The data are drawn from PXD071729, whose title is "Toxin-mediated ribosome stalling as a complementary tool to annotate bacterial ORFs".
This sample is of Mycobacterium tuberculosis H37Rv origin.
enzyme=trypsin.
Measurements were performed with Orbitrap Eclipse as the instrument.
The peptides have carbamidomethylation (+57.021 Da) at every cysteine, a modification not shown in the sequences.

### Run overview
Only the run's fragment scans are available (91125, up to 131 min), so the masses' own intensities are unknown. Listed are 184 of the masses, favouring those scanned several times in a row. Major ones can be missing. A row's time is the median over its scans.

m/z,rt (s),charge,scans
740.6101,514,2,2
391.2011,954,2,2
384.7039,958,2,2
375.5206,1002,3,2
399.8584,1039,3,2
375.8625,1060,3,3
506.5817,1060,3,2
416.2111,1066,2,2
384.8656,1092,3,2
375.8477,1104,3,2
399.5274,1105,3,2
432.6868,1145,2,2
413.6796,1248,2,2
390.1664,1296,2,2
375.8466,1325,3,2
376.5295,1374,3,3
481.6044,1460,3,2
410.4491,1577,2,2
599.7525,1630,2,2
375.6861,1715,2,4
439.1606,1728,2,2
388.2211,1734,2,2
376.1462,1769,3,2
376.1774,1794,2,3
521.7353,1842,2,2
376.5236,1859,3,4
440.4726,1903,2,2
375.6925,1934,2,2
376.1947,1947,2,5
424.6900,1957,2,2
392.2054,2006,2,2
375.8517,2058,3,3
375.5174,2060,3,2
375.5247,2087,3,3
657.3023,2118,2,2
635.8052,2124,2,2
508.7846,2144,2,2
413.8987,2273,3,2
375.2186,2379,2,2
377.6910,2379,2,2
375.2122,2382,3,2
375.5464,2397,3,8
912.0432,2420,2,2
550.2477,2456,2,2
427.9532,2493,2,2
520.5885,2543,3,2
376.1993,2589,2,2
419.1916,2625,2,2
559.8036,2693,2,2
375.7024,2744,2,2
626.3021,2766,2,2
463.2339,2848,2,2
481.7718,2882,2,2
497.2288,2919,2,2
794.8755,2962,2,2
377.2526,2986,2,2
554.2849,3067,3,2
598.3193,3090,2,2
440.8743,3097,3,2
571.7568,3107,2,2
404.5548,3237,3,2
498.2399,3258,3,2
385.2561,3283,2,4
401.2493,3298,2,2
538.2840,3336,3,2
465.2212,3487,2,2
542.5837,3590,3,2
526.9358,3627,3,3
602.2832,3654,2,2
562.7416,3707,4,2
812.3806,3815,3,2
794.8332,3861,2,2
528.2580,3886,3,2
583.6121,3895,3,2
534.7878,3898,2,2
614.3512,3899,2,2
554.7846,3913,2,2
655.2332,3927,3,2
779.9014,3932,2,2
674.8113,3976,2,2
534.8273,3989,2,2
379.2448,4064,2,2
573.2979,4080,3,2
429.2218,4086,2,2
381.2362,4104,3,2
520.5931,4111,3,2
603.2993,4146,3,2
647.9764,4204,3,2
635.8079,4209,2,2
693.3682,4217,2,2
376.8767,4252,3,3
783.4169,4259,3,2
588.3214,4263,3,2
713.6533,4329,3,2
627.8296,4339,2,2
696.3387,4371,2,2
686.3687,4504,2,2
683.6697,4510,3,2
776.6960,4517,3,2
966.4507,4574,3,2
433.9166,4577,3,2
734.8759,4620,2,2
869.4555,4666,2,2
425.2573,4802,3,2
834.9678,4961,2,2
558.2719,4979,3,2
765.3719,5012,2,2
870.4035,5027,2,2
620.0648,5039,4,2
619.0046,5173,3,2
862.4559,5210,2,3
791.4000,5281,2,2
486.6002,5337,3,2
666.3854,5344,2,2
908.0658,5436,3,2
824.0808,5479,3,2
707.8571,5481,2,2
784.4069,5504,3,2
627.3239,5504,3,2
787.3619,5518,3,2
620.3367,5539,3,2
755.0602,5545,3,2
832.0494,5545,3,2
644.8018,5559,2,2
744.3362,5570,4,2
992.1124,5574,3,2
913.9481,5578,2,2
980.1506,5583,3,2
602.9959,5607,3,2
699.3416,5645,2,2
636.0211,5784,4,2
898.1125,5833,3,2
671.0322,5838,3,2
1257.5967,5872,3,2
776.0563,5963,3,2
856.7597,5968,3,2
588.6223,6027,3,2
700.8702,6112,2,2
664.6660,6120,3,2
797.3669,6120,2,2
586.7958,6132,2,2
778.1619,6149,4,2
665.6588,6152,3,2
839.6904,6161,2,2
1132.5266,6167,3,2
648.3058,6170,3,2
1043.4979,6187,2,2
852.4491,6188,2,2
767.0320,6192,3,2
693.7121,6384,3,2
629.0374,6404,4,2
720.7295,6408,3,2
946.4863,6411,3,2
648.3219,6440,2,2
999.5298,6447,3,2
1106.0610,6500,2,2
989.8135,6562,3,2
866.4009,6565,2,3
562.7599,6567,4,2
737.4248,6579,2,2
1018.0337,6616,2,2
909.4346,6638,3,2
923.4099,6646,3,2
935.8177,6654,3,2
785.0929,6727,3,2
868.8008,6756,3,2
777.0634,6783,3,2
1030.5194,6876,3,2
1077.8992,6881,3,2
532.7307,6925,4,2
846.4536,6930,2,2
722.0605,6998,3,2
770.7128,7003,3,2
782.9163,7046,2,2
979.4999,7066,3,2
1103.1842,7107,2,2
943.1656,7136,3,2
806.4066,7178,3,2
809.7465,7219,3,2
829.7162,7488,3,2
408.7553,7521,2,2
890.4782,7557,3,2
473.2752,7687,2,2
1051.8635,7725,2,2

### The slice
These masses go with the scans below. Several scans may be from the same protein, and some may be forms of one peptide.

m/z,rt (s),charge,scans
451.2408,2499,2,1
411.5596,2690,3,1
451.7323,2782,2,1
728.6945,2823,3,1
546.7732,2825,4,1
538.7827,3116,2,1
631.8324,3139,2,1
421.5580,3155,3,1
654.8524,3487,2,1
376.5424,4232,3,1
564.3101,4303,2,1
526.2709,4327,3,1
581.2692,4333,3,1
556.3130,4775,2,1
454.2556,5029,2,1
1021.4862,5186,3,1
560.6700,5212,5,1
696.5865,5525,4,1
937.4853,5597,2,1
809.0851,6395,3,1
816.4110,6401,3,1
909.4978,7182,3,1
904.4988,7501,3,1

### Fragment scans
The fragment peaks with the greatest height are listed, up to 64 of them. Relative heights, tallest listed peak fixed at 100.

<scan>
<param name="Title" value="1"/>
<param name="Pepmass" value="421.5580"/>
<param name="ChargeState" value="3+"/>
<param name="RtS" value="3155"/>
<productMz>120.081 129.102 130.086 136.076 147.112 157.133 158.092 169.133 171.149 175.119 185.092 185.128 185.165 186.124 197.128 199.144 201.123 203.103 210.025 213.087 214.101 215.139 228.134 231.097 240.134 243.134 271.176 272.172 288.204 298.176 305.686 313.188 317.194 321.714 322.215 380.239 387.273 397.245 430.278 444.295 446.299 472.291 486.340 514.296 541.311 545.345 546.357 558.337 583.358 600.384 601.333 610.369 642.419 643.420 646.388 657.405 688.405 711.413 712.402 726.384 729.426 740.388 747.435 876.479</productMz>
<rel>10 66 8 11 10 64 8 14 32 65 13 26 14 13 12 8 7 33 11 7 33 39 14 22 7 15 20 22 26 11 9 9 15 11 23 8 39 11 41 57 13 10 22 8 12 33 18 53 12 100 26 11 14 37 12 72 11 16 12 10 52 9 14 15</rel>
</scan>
Top candidate: GVTEETTTGVLR, near certain, 99%
Source protein: Adenosylhomocysteinase (ahcY, P9WGV3)
Peak identities: 129.102 [a2+], 158.092 [y1-NH3+], 175.119 [y1+], 240.134 [b3-H2O+], 271.176 [y2-NH3+], 288.204 [y2+], 387.273 [y3+], 444.295 [y4+], 545.345 [y5+], 646.388 [y6+], 729.426 [y7-H2O+], 747.435 [y7+], 876.479 [y8+]

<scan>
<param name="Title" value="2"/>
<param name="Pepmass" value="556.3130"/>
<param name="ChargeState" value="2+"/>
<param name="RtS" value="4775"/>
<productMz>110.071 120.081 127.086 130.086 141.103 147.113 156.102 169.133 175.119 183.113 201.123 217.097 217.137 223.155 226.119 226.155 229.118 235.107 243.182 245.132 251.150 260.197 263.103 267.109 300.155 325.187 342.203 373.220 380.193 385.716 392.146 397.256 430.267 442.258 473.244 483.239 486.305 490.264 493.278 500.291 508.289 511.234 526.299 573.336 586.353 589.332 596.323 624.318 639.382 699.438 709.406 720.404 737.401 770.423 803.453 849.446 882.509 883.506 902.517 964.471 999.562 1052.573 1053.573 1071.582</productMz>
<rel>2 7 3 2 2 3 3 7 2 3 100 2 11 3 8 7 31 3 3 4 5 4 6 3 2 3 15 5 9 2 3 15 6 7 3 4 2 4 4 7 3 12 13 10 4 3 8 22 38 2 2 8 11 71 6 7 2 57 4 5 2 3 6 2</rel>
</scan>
Top candidate: DIIMLEHIK, near certain, 99%
Source protein: Adenosylhomocysteinase (ahcY, P9WGV3)
Peak identities: 110.071 [imm. H], 130.086 [y1-NH3+], 147.113 [y1+], 201.123 [a2+], 217.137 [int IM-CO], 223.155 [int HI-CO], 229.118 [b2+], 245.132 [int IM], 251.150 [int HI], 260.197 [y2+], 267.109 [int EH], 342.203 [b3+], 380.193 [int LEH], 385.716 [y6++], 397.256 [y3+], 442.258 [y7++], 473.244 [b4+], 493.278 [int LEHI], 508.289 [y4-H2O+], 511.234 [int MLEH], 526.299 [y4+], 639.382 [y5+], 770.423 [y6+], 883.506 [y7+]
Another precursor seems to contribute: VAELLGVPVSK (2+), giving 300.155 [b3+], 430.267 [y4+], 586.353 [y6+], 699.438 [y7+]

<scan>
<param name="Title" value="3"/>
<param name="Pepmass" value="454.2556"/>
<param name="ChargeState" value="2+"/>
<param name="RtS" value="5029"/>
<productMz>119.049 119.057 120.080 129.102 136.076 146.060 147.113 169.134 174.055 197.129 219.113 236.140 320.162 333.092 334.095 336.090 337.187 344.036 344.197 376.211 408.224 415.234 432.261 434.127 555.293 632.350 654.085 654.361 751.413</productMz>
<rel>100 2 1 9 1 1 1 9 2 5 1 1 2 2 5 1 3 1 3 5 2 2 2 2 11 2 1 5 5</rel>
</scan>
Top candidate: GVPVFAW(+3.99)K, very likely, 90%
Source protein: Adenosylhomocysteinase (ahcY, P9WGV3)
Peak identities: 120.080 [imm. F], 129.102 [a2+], 147.113 [y1+], 236.140 [b3-H2O+], 320.162 [y2-NH3+], 337.187 [y2+], 344.197 [int PVF], 376.211 [y6++], 408.224 [y3+], 415.234 [int PVFA], 555.293 [y4+], 654.361 [y5+], 751.413 [y6+]

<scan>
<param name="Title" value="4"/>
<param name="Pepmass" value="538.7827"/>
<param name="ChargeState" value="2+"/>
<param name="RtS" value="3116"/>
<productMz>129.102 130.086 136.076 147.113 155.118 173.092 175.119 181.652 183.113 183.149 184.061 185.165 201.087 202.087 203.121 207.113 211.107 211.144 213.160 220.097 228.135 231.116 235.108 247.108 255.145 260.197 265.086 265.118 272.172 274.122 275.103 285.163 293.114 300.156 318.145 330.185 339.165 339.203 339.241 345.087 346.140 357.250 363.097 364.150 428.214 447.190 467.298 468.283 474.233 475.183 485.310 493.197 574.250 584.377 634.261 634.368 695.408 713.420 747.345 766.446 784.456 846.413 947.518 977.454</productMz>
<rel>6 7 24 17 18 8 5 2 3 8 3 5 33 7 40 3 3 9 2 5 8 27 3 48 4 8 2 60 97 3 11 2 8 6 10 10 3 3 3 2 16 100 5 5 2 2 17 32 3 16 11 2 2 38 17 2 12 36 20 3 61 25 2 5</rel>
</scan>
Top candidate: EYAEVQPLK, near certain, 99%
Source protein: Adenosylhomocysteinase (ahcY, P9WGV3)
Peak identities: 129.102 [y1-H2O+], 130.086 [y1-NH3+], 136.076 [imm. Y], 147.113 [y1+], 173.092 [int AE-CO], 183.149 [int PL-CO], 201.087 [int AE], 207.113 [int YA-CO], 211.144 [int PL], 228.135 [int VQ], 235.108 [int YA], 260.197 [y2+], 265.118 [a2+], 275.103 [b2-H2O+], 293.114 [b2+], 300.156 [int AEV], 339.203 [int QPL], 339.241 [y3-H2O+], 346.140 [b3-H2O+], 357.250 [y3+], 364.150 [b3+], 428.214 [int AEVQ], 467.298 [y4-H2O+], 468.283 [y4-NH3+], 475.183 [b4-H2O+], 485.310 [y4+], 493.197 [b4+], 574.250 [b5-H2O+], 584.377 [y5+], 695.408 [y6-H2O+], 713.420 [y6+], 766.446 [y7-H2O+], 784.456 [y7+], 947.518 [y8+]
Another precursor seems to contribute: VMVICSDPR (2+), giving 175.119 [y1+], 231.116 [b2+], 272.172 [y2+], 330.185 [b3+], 474.233 [y4+], 634.261 [y5+], 747.345 [y6+], 846.413 [y7+], 977.454 [y8+]

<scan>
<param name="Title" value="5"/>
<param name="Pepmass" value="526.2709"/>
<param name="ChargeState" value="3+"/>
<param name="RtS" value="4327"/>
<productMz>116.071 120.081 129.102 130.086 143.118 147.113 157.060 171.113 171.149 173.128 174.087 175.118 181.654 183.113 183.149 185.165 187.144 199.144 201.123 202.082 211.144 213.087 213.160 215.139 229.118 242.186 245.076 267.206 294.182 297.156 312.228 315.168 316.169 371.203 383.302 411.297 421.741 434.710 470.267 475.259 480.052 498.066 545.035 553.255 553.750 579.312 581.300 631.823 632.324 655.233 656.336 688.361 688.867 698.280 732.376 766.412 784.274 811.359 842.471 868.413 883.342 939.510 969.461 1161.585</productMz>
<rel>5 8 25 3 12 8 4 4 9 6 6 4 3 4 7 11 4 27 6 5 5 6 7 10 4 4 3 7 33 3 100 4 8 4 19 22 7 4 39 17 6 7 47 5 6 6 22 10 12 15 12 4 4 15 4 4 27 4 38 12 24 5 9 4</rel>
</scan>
Top candidate: NSLTPDVRN(+0.98)GIDFK, near certain, 98%
Source protein: Adenosylhomocysteinase (ahcY, P9WGV3)
Peak identities: 120.081 [imm. F], 129.102 [y1-H2O+], 130.086 [y1-NH3+], 147.113 [y1+], 174.087 [a2+], 202.082 [b2+], 294.182 [y2+], 297.156 [b3-H2O+], 315.168 [b3+], 475.259 [y8++], 579.312 [y5+], 581.300 [y10++], 631.823 [y11++], 632.324 [y11++ M+1], 688.361 [y12++], 688.867 [y12++ M+1], 1161.585 [y10+]

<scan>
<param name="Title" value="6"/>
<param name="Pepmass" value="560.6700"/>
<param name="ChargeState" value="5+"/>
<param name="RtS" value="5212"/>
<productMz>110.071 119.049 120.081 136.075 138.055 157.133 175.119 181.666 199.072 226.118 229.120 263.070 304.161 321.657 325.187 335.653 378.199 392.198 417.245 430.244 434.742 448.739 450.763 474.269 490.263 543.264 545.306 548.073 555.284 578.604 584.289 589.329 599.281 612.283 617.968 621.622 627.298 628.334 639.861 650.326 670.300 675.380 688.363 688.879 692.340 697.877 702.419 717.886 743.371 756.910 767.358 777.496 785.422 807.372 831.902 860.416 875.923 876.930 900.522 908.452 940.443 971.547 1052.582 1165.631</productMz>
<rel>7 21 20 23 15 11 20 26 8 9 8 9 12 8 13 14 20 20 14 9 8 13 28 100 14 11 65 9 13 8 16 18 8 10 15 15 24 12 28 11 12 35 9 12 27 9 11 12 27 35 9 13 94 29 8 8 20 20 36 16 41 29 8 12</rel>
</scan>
Top candidate: AM(+15.99)KDHAILGNIGHFDNEIDM(+15.99)AGLER, near certain, 99%
Source protein: Adenosylhomocysteinase (ahcY, P9WGV3)
Peak identities: 110.071 [imm. H], 120.081 [imm. F], 175.119 [y1+], 304.161 [y2+], 335.653 [b6++], 392.198 [b7++], 417.245 [y3+], 448.739 [b8++], 474.269 [y4+], 545.306 [y5+], 584.289 [b16+++], 627.298 [b17+++], 670.300 [b6+], 692.340 [y6+], 743.371 [y7-CH4SO+], 807.372 [y7+], 875.923 [b16++], 940.443 [b17++]

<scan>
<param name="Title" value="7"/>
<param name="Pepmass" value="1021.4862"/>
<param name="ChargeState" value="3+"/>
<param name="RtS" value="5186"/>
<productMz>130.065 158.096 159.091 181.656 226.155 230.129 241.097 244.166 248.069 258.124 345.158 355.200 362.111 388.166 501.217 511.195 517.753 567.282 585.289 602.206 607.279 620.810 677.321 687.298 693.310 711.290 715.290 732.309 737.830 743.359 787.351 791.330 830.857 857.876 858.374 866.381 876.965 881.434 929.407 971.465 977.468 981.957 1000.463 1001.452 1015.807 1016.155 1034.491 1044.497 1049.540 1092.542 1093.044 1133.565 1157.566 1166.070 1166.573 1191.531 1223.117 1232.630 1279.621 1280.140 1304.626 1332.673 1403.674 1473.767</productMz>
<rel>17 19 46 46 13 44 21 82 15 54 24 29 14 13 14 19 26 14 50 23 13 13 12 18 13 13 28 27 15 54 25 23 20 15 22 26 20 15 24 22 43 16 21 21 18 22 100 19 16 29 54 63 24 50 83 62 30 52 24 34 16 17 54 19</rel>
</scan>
Top candidate: WASCNIFSTQDHAAAAVVVGPHGTPDEPK, near certain, 99%
Source protein: Adenosylhomocysteinase (ahcY, P9WGV3)
Peak identities: 159.091 [imm. W], 226.155 [y2-H2O+], 230.129 [a2+], 244.166 [y2+], 248.069 [int SC], 258.124 [b2+], 345.158 [b3+], 355.200 [y3-H2O+], 362.111 [int SCN], 388.166 [int CNI], 517.753 [y10++], 567.282 [y11++], 585.289 [y5+], 602.206 [b5-NH3+], 715.290 [b6-NH3+], 732.309 [b6+], 743.359 [y7+], 830.857 [b15++], 857.876 [b16-NH3++], 858.374 [b16-NH3++ M+1], 866.381 [b16++], 876.965 [y18++], 977.468 [y9+], 1015.807 [prec-NH3+++], 1034.491 [y10+], 1092.542 [y22++], 1093.044 [y22++ M+1], 1133.565 [y11+], 1157.566 [y23-NH3++], 1166.070 [y23++], 1166.573 [y23++ M+1], 1232.630 [y12+], 1279.621 [y25++], 1473.767 [y15+]

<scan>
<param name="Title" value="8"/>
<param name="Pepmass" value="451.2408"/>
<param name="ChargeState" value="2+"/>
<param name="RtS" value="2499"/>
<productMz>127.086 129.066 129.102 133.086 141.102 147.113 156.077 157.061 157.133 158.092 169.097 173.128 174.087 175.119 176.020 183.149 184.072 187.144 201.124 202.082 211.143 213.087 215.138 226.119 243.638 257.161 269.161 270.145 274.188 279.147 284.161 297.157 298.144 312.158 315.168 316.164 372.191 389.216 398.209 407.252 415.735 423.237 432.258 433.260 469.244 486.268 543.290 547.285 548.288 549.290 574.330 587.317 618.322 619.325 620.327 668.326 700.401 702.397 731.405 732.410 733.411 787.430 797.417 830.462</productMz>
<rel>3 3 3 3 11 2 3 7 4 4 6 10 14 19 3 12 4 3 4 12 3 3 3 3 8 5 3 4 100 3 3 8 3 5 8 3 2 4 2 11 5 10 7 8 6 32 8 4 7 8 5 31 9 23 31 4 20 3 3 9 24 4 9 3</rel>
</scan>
Compared with scan 5, the neutral mass is about 675.32 Da lighter. The peaks in common include that scan's b2+ and b3+. Shifted by that mass, divided by the ion's charge: scan 5's y10+ to 486.268 (y4+ here), y10++ to 243.638 (y4++ here).
Top candidate: NSLTPDVR, near certain, 99%
Source protein: Adenosylhomocysteinase (ahcY, P9WGV3)
Peak identities: 158.092 [y1-NH3+], 173.128 [int SL-CO], 174.087 [a2+], 175.119 [y1+], 184.072 [b2-H2O+], 187.144 [int LT-CO], 201.124 [int SL], 202.082 [b2+], 213.087 [int PD], 215.138 [int LT], 243.638 [y4++], 257.161 [y2-NH3+], 274.188 [y2+], 297.157 [b3-H2O+], 298.144 [b3-NH3+], 312.158 [int PDV], 315.168 [b3+], 372.191 [y3-NH3+], 389.216 [y3+], 398.209 [b4-H2O+], 469.244 [y4-NH3+], 486.268 [y4+], 587.317 [y5+], 700.401 [y6+], 787.430 [y7+]
Another precursor seems to contribute: APIADVTGR (2+), giving 169.097 [b2+], 432.258 [y4+], 547.285 [y5+], 618.322 [y6+], 731.405 [y7+]

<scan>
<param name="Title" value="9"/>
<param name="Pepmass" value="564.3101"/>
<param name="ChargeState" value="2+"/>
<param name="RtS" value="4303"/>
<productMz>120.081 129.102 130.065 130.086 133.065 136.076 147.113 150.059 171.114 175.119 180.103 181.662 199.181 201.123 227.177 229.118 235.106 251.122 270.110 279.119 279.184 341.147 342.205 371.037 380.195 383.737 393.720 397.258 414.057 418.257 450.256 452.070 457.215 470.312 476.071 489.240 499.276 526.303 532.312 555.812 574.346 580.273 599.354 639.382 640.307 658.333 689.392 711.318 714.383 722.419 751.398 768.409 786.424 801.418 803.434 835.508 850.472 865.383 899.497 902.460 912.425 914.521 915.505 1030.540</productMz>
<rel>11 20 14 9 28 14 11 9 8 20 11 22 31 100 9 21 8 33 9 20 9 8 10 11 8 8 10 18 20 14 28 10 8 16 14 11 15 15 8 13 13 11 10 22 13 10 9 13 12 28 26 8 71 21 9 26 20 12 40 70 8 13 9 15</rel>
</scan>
Compared with scan 2, this peptide measures about 15.99 Da heavier. Recurring here: scan 2's b2+, b3+, y1+, y3+, y4+ and y5+. Moved by the same mass, divided by the ion's charge: that scan's b4+ to 489.240, y6+ to 786.424, y6++ to 393.720, y7+ to 899.497, y7++ to 450.256.
Top candidate: DIIM(+15.99)LEHIK, near certain, 99%
Source protein: Adenosylhomocysteinase (ahcY, P9WGV3)
Peak identities: 129.102 [y1-H2O+], 130.086 [y1-NH3+], 147.113 [y1+], 201.123 [a2+], 229.118 [b2+], 342.205 [b3+], 380.195 [int LEH], 393.720 [y6++], 397.258 [y3+], 418.257 [y7-CH4SO++], 450.256 [y7++], 489.240 [b4+], 526.303 [y4+], 532.312 [prec-CH4SO++], 639.382 [y5+], 722.419 [y6-CH4SO+], 768.409 [y6-H2O+], 786.424 [y6+], 835.508 [y7-CH4SO+], 899.497 [y7+]

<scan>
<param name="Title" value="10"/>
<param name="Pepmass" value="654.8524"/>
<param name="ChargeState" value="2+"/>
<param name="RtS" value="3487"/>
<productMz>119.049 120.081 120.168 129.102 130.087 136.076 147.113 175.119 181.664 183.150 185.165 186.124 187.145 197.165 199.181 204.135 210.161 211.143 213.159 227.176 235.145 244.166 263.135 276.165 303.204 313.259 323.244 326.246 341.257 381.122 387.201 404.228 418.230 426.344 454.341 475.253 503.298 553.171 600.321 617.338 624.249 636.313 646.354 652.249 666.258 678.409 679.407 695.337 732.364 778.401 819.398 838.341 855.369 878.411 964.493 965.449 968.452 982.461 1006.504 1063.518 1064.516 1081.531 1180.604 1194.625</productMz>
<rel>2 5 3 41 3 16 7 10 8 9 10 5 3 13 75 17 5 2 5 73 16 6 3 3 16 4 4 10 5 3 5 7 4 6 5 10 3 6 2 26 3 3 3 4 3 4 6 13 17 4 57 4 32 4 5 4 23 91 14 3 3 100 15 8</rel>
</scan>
Top candidate: KVLICGYGDVGK, near certain, 99%
Source protein: Adenosylhomocysteinase (ahcY, P9WGV3)
Peak identities: 129.102 [y1-H2O+], 130.087 [y1-NH3+], 136.076 [imm. Y], 147.113 [y1+], 186.124 [y2-H2O+], 204.135 [y2+], 210.161 [b2-H2O+], 211.143 [b2-NH3+], 303.204 [y3+], 313.259 [a3+], 323.244 [b3-H2O+], 341.257 [b3+], 381.122 [int CGY], 418.230 [y4+], 426.344 [a4+], 454.341 [b4+], 475.253 [y5+], 695.337 [y7+], 838.341 [y8-NH3+], 855.369 [y8+], 968.452 [y9+], 1006.504 [b9+], 1063.518 [y10-H2O+], 1064.516 [y10-NH3+], 1081.531 [y10+], 1180.604 [y11+]
Another precursor seems to contribute: ILVYSDNVQTR (2+), giving 175.119 [y1+], 227.176 [b2+], 276.165 [y2+], 326.246 [b3+], 404.228 [y3+], 503.298 [y4+], 617.338 [y5+], 732.364 [y6+], 819.398 [y7+], 982.461 [y8+]

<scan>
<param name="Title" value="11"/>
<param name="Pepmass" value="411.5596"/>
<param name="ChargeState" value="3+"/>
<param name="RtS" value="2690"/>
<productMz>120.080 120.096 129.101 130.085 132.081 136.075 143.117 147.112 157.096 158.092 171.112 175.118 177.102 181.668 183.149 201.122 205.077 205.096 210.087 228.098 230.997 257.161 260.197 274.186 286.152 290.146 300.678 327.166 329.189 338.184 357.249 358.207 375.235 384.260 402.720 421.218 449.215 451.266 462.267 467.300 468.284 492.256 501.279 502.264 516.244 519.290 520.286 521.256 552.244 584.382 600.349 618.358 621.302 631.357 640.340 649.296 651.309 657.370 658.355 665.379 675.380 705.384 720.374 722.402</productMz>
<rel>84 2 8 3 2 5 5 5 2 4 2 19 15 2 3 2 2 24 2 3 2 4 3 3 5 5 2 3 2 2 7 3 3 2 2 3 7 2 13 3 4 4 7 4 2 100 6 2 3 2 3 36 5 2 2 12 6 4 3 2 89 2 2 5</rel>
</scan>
Against scan 4, the neutral mass is about 156.11 Da heavier. Shared peaks include scan 4's y1+, y2+, y3+ and y5+. Moved by the same mass: that scan's b2+ to 449.215 (b3+ here), b4+ to 649.296 (b5+ here).
Top candidate: REYAEVQPLK, very likely, 90%
Source protein: Adenosylhomocysteinase (ahcY, P9WGV3)
Peak identities: 129.101 [y1-H2O+], 130.085 [y1-NH3+], 136.075 [imm. Y], 147.112 [y1+], 260.197 [y2+], 286.152 [b2+], 357.249 [y3+], 421.218 [a3+], 449.215 [b3+], 467.300 [y4-H2O+], 468.284 [y4-NH3+], 584.382 [y5+], 621.302 [a5+], 649.296 [b5+]
Another precursor seems to contribute: FGVGSTVR (2+), giving 175.118 [y1+], 205.096 [b2+], 274.186 [y2+], 375.235 [y3+], 462.267 [y4+], 519.290 [y5+], 618.358 [y6+], 675.380 [y7+]

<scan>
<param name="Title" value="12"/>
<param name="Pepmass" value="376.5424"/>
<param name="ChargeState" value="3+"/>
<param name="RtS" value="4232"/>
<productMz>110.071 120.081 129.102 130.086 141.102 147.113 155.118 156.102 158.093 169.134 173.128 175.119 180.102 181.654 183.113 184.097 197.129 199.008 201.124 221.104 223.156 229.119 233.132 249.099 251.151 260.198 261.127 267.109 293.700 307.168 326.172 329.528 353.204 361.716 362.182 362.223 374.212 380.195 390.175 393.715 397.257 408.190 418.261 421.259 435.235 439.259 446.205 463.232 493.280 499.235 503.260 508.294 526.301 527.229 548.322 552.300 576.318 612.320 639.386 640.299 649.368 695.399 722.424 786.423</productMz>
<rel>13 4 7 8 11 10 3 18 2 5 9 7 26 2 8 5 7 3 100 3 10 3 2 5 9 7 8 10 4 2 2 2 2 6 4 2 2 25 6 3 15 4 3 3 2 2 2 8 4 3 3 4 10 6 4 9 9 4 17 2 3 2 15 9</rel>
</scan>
The same neutral mass as scan 9, in a different charge state. Recurring here: scan 9's b2+, y1+, y3+, y4+, y5+, y6+ and y6++.
Top candidate: DIIM(+15.99)LEHIK, near certain, 99%
Source protein: Adenosylhomocysteinase (ahcY, P9WGV3)
Peak identities: 110.071 [imm. H], 129.102 [y1-H2O+], 130.086 [y1-NH3+], 147.113 [y1+], 201.124 [a2+], 229.119 [b2+], 260.198 [y2+], 361.716 [y6-CH4SO++], 362.182 [int LEH-H2O], 374.212 [int IIM(+15.99)], 380.195 [int LEH], 393.715 [y6++], 397.257 [y3+], 493.280 [int LEHI], 503.260 [int IM(+15.99)LE], 508.294 [y4-H2O+], 526.301 [y4+], 527.229 [int M(+15.99)LEH], 639.386 [y5+], 722.424 [y6-CH4SO+], 786.423 [y6+]

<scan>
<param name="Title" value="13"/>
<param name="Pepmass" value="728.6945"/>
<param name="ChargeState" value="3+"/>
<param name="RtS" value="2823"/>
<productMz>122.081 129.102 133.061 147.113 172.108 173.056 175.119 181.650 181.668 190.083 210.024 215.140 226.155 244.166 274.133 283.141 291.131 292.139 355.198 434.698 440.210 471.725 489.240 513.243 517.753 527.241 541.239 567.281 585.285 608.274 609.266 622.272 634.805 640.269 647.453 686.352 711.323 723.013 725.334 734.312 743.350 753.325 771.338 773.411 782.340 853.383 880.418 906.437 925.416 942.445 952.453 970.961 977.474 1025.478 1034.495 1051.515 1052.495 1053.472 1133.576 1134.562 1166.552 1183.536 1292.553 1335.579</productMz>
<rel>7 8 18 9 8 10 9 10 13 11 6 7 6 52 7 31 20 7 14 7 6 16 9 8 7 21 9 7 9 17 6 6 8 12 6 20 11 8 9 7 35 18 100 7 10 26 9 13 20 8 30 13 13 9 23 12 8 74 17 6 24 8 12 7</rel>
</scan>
Compared with scan 7, the neutral mass is about 878.38 Da lighter. Shared peaks include that scan's y2+, y5+, y7+, y9+, y10+, y10++, y11+ and y11++.
Top candidate: STQDHAAAAVVVGPHGTPDEPK, near certain, 99%
Source protein: Adenosylhomocysteinase (ahcY, P9WGV3)
Peak identities: 129.102 [y1-H2O+], 147.113 [y1+], 226.155 [y2-H2O+], 244.166 [y2+], 292.139 [int GPH], 355.198 [y3-H2O+], 489.240 [y9++], 517.753 [y10++], 567.281 [y11++], 585.285 [y5+], 640.269 [b6+], 723.013 [prec-NH3+++], 725.334 [y7-H2O+], 743.350 [y7+], 782.340 [b8+], 853.383 [b9+], 880.418 [y8+], 906.437 [b19++], 952.453 [b10+], 970.961 [b20++], 977.474 [y9+], 1034.495 [y10+], 1051.515 [b11+], 1133.576 [y11+]

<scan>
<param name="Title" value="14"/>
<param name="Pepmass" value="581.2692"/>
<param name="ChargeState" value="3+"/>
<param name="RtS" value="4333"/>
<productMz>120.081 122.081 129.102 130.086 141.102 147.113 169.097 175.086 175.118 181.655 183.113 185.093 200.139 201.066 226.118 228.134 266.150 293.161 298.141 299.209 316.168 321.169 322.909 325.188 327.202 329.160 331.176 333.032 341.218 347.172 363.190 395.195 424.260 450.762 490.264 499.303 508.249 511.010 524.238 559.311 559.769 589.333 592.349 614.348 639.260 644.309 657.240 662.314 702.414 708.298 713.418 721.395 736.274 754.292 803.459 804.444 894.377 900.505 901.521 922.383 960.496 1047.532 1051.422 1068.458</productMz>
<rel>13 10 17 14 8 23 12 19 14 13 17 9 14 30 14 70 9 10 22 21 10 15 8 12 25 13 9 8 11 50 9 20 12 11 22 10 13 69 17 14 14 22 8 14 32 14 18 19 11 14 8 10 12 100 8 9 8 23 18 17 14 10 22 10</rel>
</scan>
Top candidate: AGVVPPAEEDDPAEW(+31.99)K, long shot, 35%
Source protein: Adenosylhomocysteinase (ahcY, P9WGV3), if the peptide is right
Peak identities: 129.102 [y1-H2O+], 130.086 [y1-NH3+], 147.113 [y1+], 200.139 [a3+], 228.134 [b3+], 299.209 [a4+], 327.202 [b4+], 347.172 [y2-H2O+], 424.260 [b5+], 592.349 [b7+], 644.309 [y5-H2O+], 662.314 [y5+], 708.298 [y12++], 721.395 [b8+]

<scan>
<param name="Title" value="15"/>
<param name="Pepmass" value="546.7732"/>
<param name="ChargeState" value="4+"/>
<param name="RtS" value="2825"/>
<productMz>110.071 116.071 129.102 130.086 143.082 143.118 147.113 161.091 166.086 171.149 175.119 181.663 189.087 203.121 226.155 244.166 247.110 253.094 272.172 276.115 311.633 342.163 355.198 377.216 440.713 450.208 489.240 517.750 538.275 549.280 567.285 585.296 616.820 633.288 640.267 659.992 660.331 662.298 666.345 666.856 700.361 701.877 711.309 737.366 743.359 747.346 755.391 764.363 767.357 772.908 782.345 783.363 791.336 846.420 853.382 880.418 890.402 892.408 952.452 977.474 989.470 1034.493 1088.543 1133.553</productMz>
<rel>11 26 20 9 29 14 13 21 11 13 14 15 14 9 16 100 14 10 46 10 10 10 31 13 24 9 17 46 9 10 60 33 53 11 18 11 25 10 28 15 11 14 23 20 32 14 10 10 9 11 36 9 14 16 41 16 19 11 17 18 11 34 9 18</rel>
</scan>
The same neutral mass as scan 13, in a different charge state and at about the same time. Recurring here: scan 13's y7+, y8+, y9+, y9++, y10+, y10++, y11+ and y11++.
Top candidate: STQDHAAAAVVVGPHGTPDEPK, near certain, 99%
Source protein: Adenosylhomocysteinase (ahcY, P9WGV3)
Peak identities: 110.071 [imm. H], 129.102 [y1-H2O+], 130.086 [y1-NH3+], 143.082 [int AA], 147.113 [y1+], 161.091 [a2+], 189.087 [b2+], 226.155 [y2-H2O+], 244.166 [y2+], 253.094 [int DH], 276.115 [b5-H2O++], 311.633 [b6-H2O++], 355.198 [y3-H2O+], 440.713 [y8++], 489.240 [y9++], 517.750 [y10++], 567.285 [y11++], 585.296 [y5+], 616.820 [y12++], 640.267 [b6+], 666.345 [y13++], 701.877 [y14++], 711.309 [b7+], 743.359 [y7+], 772.908 [y16++], 782.345 [b8+], 853.382 [b9+], 880.418 [y8+], 952.452 [b10+], 977.474 [y9+], 1034.493 [y10+], 1133.553 [y11+]

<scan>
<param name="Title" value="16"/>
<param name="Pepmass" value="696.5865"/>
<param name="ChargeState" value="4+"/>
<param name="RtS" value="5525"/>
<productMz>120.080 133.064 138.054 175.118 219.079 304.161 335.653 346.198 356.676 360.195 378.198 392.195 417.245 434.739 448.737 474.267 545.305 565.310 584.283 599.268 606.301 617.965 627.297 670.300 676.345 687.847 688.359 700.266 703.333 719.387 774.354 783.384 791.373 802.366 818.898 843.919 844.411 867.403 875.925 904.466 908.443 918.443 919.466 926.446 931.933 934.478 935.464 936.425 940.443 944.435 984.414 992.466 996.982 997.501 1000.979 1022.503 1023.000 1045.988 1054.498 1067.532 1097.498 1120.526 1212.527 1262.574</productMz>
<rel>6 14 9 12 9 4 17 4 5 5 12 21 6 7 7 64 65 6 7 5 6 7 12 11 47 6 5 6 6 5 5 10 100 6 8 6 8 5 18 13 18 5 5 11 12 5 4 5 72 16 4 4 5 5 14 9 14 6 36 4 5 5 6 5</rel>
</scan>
Against scan 6, this peptide measures about 16.00 Da lighter. Recurring here: scan 6's b16+++, b17++, b17+++, y1+, y2+, y3+, y4+ and y5+. Shifted by that mass: that scan's y6+ to 676.345, y7+ to 791.373.
Top candidate: AM(+15.99)KDHAILGNIGHFDNEIDMAGLER, near certain, 99%
Source protein: Adenosylhomocysteinase (ahcY, P9WGV3)
Peak identities: 120.080 [imm. F], 175.118 [y1+], 219.079 [b2+], 304.161 [y2+], 335.653 [b6++], 392.195 [b7++], 417.245 [y3+], 448.737 [b8++], 474.267 [y4+], 545.305 [y5+], 584.283 [b16+++], 599.268 [b5+], 606.301 [b6-CH4SO+], 627.297 [b17+++], 670.300 [b6+], 676.345 [y6+], 687.847 [b13++], 703.333 [b19+++], 719.387 [b7-CH4SO+], 783.384 [b7+], 791.373 [y7+], 802.366 [y14++], 818.898 [b15++], 867.403 [b16-NH3++], 875.925 [b16++], 904.466 [y8+], 931.933 [b17-NH3++], 940.443 [b17++], 944.435 [y17++], 992.466 [y18-NH3++], 996.982 [b18++], 1000.979 [y18++], 1045.988 [b19-NH3++], 1054.498 [b19++], 1067.532 [b10+], 1262.574 [y11+]

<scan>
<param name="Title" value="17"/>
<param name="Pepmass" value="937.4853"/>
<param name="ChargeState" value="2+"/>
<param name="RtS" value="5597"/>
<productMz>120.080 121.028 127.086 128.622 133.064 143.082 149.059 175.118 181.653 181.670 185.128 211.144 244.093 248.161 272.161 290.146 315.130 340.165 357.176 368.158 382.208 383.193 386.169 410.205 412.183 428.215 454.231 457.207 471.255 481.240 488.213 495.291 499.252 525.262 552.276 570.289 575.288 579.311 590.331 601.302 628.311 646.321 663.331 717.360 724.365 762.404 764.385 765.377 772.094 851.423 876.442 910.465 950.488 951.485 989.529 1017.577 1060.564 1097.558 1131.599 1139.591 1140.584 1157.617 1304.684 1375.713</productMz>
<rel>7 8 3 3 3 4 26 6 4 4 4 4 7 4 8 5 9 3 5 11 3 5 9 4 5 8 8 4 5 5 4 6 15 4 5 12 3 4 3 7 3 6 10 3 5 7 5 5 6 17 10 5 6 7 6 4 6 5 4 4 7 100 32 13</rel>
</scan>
Top candidate: AAAGDLAFPAINVNDSVTK, near certain, 99%
Source protein: Adenosylhomocysteinase (ahcY, P9WGV3)
Peak identities: 120.080 [imm. F], 143.082 [b2+], 185.128 [int LA], 244.093 [int AGD], 248.161 [y2+], 315.130 [int AAGD], 357.176 [int AGDL], 368.158 [b5-H2O+], 386.169 [b5+], 471.255 [a6+], 481.240 [b6-H2O+], 495.291 [int PAINV], 499.252 [b6+], 552.276 [b7-H2O+], 570.289 [b7+], 579.311 [y11++], 663.331 [y6+], 717.360 [b8+], 762.404 [y7+], 876.442 [y8+], 989.529 [y9+], 1060.564 [y10+], 1140.584 [y11-NH3+], 1157.617 [y11+], 1304.684 [y12+], 1375.713 [y13+]

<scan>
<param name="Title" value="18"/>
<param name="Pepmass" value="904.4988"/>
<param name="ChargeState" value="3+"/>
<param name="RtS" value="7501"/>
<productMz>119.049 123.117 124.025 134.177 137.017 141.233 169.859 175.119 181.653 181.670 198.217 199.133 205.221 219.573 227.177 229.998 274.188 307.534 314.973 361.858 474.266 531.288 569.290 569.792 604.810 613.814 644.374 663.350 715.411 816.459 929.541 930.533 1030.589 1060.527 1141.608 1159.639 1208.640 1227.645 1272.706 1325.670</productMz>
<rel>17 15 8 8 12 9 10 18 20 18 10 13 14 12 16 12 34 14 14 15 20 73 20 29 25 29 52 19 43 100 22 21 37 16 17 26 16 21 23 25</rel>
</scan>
Top candidate: ISGSLHMTVQTAVLIETLTALGAEVR with an M+1 precursor, near certain, 99%
Source protein: Adenosylhomocysteinase (ahcY, P9WGV3)
Peak identities: 175.119 [y1+], 227.177 [int LI], 274.188 [y2+], 474.266 [y4+], 531.288 [y5+], 569.290 [b11-H2O++], 569.792 [b11-H2O++ M+1], 604.810 [b12-H2O++], 613.814 [b12++], 644.374 [y6+], 663.350 [b13++], 715.411 [y7+], 816.459 [y8+], 929.541 [y9+], 1030.589 [y10+], 1141.608 [y11-H2O+], 1159.639 [y11+], 1272.706 [y12+]

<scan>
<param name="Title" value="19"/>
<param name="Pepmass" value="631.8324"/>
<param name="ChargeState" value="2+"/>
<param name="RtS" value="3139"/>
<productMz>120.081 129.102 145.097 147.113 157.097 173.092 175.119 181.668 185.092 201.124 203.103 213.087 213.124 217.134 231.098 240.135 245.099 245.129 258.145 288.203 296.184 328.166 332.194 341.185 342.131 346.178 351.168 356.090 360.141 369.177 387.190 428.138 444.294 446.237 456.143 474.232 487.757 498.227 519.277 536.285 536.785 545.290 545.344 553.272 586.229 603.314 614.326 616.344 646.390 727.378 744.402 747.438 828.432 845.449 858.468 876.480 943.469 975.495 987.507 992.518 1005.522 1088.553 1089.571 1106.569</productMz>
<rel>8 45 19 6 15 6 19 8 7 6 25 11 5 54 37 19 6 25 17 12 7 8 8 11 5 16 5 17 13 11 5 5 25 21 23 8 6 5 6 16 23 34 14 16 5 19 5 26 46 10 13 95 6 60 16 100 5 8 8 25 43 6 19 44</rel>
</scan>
The same neutral mass as scan 1, in a different charge state and at about the same time. Recurring here: that scan's y1+, y2+, y4+, y5+, y6+, y7+ and y8+.
Top candidate: GVTEETTTGVLR, near certain, 99%
Source protein: Adenosylhomocysteinase (ahcY, P9WGV3)
Peak identities: 129.102 [a2+], 157.097 [b2+], 175.119 [y1+], 185.092 [int TT-H2O], 201.124 [int VT], 203.103 [int TT], 213.087 [int TE-H2O], 231.098 [int TE], 240.135 [b3-H2O+], 258.145 [b3+], 288.203 [y2+], 342.131 [int TEE-H2O], 360.141 [int TEE], 369.177 [b4-H2O+], 387.190 [b4+], 444.294 [y4+], 545.344 [y5+], 646.390 [y6+], 747.438 [y7+], 858.468 [y8-H2O+], 876.480 [y8+], 987.507 [y9-H2O+], 1005.522 [y9+], 1088.553 [b11+], 1106.569 [y10+]
Another precursor seems to contribute: TAPFTQAVNNAK (2+), giving 147.113 [y1+], 173.092 [b2+], 332.194 [y3+], 446.237 [y4+], 616.344 [y6+], 744.402 [y7+], 845.449 [y8+], 992.518 [y9+], 1089.571 [y10+]

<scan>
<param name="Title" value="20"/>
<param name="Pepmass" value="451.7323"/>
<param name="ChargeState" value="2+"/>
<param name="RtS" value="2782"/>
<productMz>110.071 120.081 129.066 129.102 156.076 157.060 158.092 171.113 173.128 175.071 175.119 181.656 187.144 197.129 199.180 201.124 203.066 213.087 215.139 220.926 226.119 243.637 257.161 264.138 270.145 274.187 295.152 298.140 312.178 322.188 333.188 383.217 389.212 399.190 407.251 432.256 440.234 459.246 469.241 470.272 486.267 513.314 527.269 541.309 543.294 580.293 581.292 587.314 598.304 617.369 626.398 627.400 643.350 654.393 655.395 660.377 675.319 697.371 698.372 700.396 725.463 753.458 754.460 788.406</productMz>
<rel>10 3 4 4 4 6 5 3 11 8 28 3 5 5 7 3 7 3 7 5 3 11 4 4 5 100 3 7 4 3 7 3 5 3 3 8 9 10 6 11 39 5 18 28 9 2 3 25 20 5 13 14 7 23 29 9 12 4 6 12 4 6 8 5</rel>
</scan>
Against scan 8, the neutral mass is about 0.98 Da heavier. Shared peaks include that scan's y1+, y2+, y3+, y4+, y4++, y5+ and y6+. Moved by the same mass: scan 8's b2+ to 203.066.
Top candidate: N(+0.98)SLTPDVR, very likely, 95%
Source protein: Adenosylhomocysteinase (ahcY, P9WGV3)
Peak identities: 158.092 [y1-NH3+], 173.128 [int SL-CO], 175.071 [a2+], 175.119 [y1+], 187.144 [int LT-CO], 197.129 [int LT-H2O], 201.124 [int SL], 203.066 [b2+], 213.087 [int PD], 215.139 [int LT], 243.637 [y4++], 257.161 [y2-NH3+], 274.187 [y2+], 298.140 [b3-H2O+], 389.212 [y3+], 399.190 [b4-H2O+], 469.241 [y4-NH3+], 486.267 [y4+], 587.314 [y5+], 700.396 [y6+]

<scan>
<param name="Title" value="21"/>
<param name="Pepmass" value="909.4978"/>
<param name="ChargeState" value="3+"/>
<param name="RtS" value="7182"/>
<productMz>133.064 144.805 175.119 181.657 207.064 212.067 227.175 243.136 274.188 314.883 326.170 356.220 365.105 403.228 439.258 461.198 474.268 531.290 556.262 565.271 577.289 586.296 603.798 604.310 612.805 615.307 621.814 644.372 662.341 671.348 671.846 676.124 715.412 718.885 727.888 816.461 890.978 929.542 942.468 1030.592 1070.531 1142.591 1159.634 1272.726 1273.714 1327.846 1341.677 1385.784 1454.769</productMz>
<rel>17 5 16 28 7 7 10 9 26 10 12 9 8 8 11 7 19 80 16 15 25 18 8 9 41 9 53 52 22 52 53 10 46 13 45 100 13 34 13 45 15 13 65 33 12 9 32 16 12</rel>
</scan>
Top candidate: ISGSLHM(+15.99)TVQTAVLIETLTALGAEVR, near certain, 99%
Source protein: Adenosylhomocysteinase (ahcY, P9WGV3)
Peak identities: 175.119 [y1+], 227.175 [int LI], 243.136 [int IE], 274.188 [y2+], 356.220 [int LIE], 403.228 [y3+], 474.268 [y4+], 531.290 [y5+], 577.289 [b11-H2O++], 586.296 [b11++], 612.805 [b12-H2O++], 621.814 [b12++], 644.372 [y6+], 662.341 [b13-H2O++], 671.348 [b13++], 671.846 [b13++ M+1], 715.412 [y7+], 718.885 [b14-H2O++], 727.888 [b14++], 816.461 [y8+], 929.542 [y9+], 942.468 [b9+], 1030.592 [y10+], 1070.531 [b10+], 1159.634 [y11+], 1272.726 [y12+], 1341.677 [b13+], 1454.769 [b14+]

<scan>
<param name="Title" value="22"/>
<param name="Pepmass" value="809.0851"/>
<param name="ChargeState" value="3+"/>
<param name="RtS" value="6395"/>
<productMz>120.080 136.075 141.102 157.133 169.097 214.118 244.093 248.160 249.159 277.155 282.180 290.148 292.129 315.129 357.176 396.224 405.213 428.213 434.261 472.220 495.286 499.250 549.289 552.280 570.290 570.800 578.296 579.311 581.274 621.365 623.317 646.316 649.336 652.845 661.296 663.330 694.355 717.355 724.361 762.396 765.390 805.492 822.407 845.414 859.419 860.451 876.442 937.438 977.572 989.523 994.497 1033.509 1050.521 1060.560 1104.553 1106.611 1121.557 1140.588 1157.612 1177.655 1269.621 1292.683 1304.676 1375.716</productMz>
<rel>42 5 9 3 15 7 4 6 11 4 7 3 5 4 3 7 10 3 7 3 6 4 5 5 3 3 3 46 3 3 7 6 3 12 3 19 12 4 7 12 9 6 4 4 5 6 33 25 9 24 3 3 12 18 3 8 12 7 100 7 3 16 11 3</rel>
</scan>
Against scan 17, this peptide measures about 551.28 Da heavier. Recurring here: that scan's y7+, y8+, y9+, y10+, y11+, y11++, y12+ and y13+. Moved by the same mass: that scan's b2+ to 694.355 (b6+ here), b5+ to 937.438 (b9+ here), b6+ to 1050.521 (b10+ here), b7+ to 1121.557 (b11+ here).
Top candidate: LYQFAAAGDLAFPAINVNDSVTK, near certain, 99%
Source protein: Adenosylhomocysteinase (ahcY, P9WGV3)
Peak identities: 120.080 [imm. F], 136.075 [imm. Y], 141.102 [int PA-CO], 169.097 [int PA], 244.093 [int AGD], 248.160 [y2+], 249.159 [a2+], 277.155 [b2+], 282.180 [int PAI], 290.148 [int FAA], 292.129 [int YQ], 315.129 [int AAGD], 357.176 [int AGDL], 396.224 [int PAIN], 405.213 [b3+], 434.261 [y4+], 549.289 [y5+], 552.280 [b4+], 570.800 [y11-NH3++], 579.311 [y11++], 623.317 [b5+], 652.845 [y12++], 663.330 [y6+], 694.355 [b6+], 762.396 [y7+], 765.390 [b7+], 822.407 [b8+], 859.419 [y8-NH3+], 876.442 [y8+], 937.438 [b9+], 989.523 [y9+], 1050.521 [b10+], 1060.560 [y10+], 1121.557 [b11+], 1140.588 [y11-NH3+], 1157.612 [y11+], 1304.676 [y12+], 1375.716 [y13+]
Another precursor seems to contribute: AAAIDAETAAIVAYLR (2+), giving 214.118 [b3+], 621.365 [y5+], 805.492 [y7+], 977.572 [y9+], 1106.611 [y10+], 1177.655 [y11+], 1292.683 [y12+]

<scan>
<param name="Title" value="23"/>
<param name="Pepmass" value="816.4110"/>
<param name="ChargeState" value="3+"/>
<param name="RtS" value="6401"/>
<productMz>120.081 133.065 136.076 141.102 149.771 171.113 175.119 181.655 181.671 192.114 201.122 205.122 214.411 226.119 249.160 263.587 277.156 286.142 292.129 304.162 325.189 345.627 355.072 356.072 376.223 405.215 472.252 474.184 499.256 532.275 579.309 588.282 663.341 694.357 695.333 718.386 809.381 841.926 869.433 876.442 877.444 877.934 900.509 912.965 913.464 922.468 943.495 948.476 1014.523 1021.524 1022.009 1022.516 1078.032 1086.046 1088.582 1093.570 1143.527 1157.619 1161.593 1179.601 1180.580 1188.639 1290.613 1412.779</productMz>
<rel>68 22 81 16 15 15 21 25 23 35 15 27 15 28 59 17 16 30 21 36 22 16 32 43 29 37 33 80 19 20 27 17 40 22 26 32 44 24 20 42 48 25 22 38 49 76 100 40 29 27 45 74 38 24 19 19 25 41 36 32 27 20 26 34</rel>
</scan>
Top candidate: LYQFAAAGDLAFPAINVNDSVTK and a sodium ion in place of a proton (+21.982 Da), position not fixed by the fragments, toss-up, 40%
Source protein: Adenosylhomocysteinase (ahcY, P9WGV3), if the peptide is right
Peak identities: 120.081 [imm. F], 136.076 [imm. Y], 249.160 [a2+], 277.156 [b2+], 405.215 [b3+], 579.309 [y11++], 663.341 [y6+], 694.357 [b6+], 841.926 [y16++], 876.442 [y8+], 877.444 [y17++], 912.965 [y18++], 913.464 [y18++ M+1], 948.476 [y19++], 1022.009 [y20++], 1022.516 [y20++ M+1], 1086.046 [y21++], 1157.619 [y11+], 1290.613 [b12+]

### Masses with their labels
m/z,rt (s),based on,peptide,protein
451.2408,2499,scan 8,NSLTPDVR,ahcY
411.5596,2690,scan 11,REYAEVQPLK,ahcY
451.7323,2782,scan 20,N(+0.98)SLTPDVR,ahcY
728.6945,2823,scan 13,STQDHAAAAVVVGPHGTPDEPK,ahcY
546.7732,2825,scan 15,STQDHAAAAVVVGPHGTPDEPK,ahcY
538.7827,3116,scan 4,EYAEVQPLK,ahcY
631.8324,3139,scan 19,GVTEETTTGVLR,ahcY
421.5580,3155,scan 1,GVTEETTTGVLR,ahcY
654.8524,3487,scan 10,KVLICGYGDVGK,ahcY
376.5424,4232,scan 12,DIIM(+15.99)LEHIK,ahcY
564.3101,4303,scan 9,DIIM(+15.99)LEHIK,ahcY
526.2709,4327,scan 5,NSLTPDVRN(+0.98)GIDFK,ahcY
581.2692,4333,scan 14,AGVVPPAEEDDPAEW(+31.99)K (only a guess),"ahcY, if the peptide is right"
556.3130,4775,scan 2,DIIMLEHIK,ahcY
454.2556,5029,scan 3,GVPVFAW(+3.99)K,ahcY
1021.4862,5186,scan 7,WASCNIFSTQDHAAAAVVVGPHGTPDEPK,ahcY
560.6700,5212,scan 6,AM(+15.99)KDHAILGNIGHFDNEIDM(+15.99)AGLER,ahcY
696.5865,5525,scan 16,AM(+15.99)KDHAILGNIGHFDNEIDMAGLER,ahcY
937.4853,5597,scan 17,AAAGDLAFPAINVNDSVTK,ahcY
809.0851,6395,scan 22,LYQFAAAGDLAFPAINVNDSVTK,ahcY
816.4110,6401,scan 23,"LYQFAAAGDLAFPAINVNDSVTK, carrying a sodium ion in place of a proton (+21.982 Da) at an undetermined site (only a guess)","ahcY, if the peptide is right"
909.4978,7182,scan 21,ISGSLHM(+15.99)TVQTAVLIETLTALGAEVR,ahcY
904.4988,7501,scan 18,ISGSLHMTVQTAVLIETLTALGAEVR with an M+1 precursor,ahcY

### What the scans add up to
- Scans 1, 2, 3, 4, 5, 6, 7, 8, 9, 10, 11, 12, 13, 15, 16, 17, 18, 19, 20, 21 and 22: 14 peptides of Adenosylhomocysteinase (ahcY, P9WGV3). These scans cover residues 9-22, 51-60, 64-126, 214-248, 277-288 and 342-375 of its 495 residues. Scans 14 and 23 may belong here too.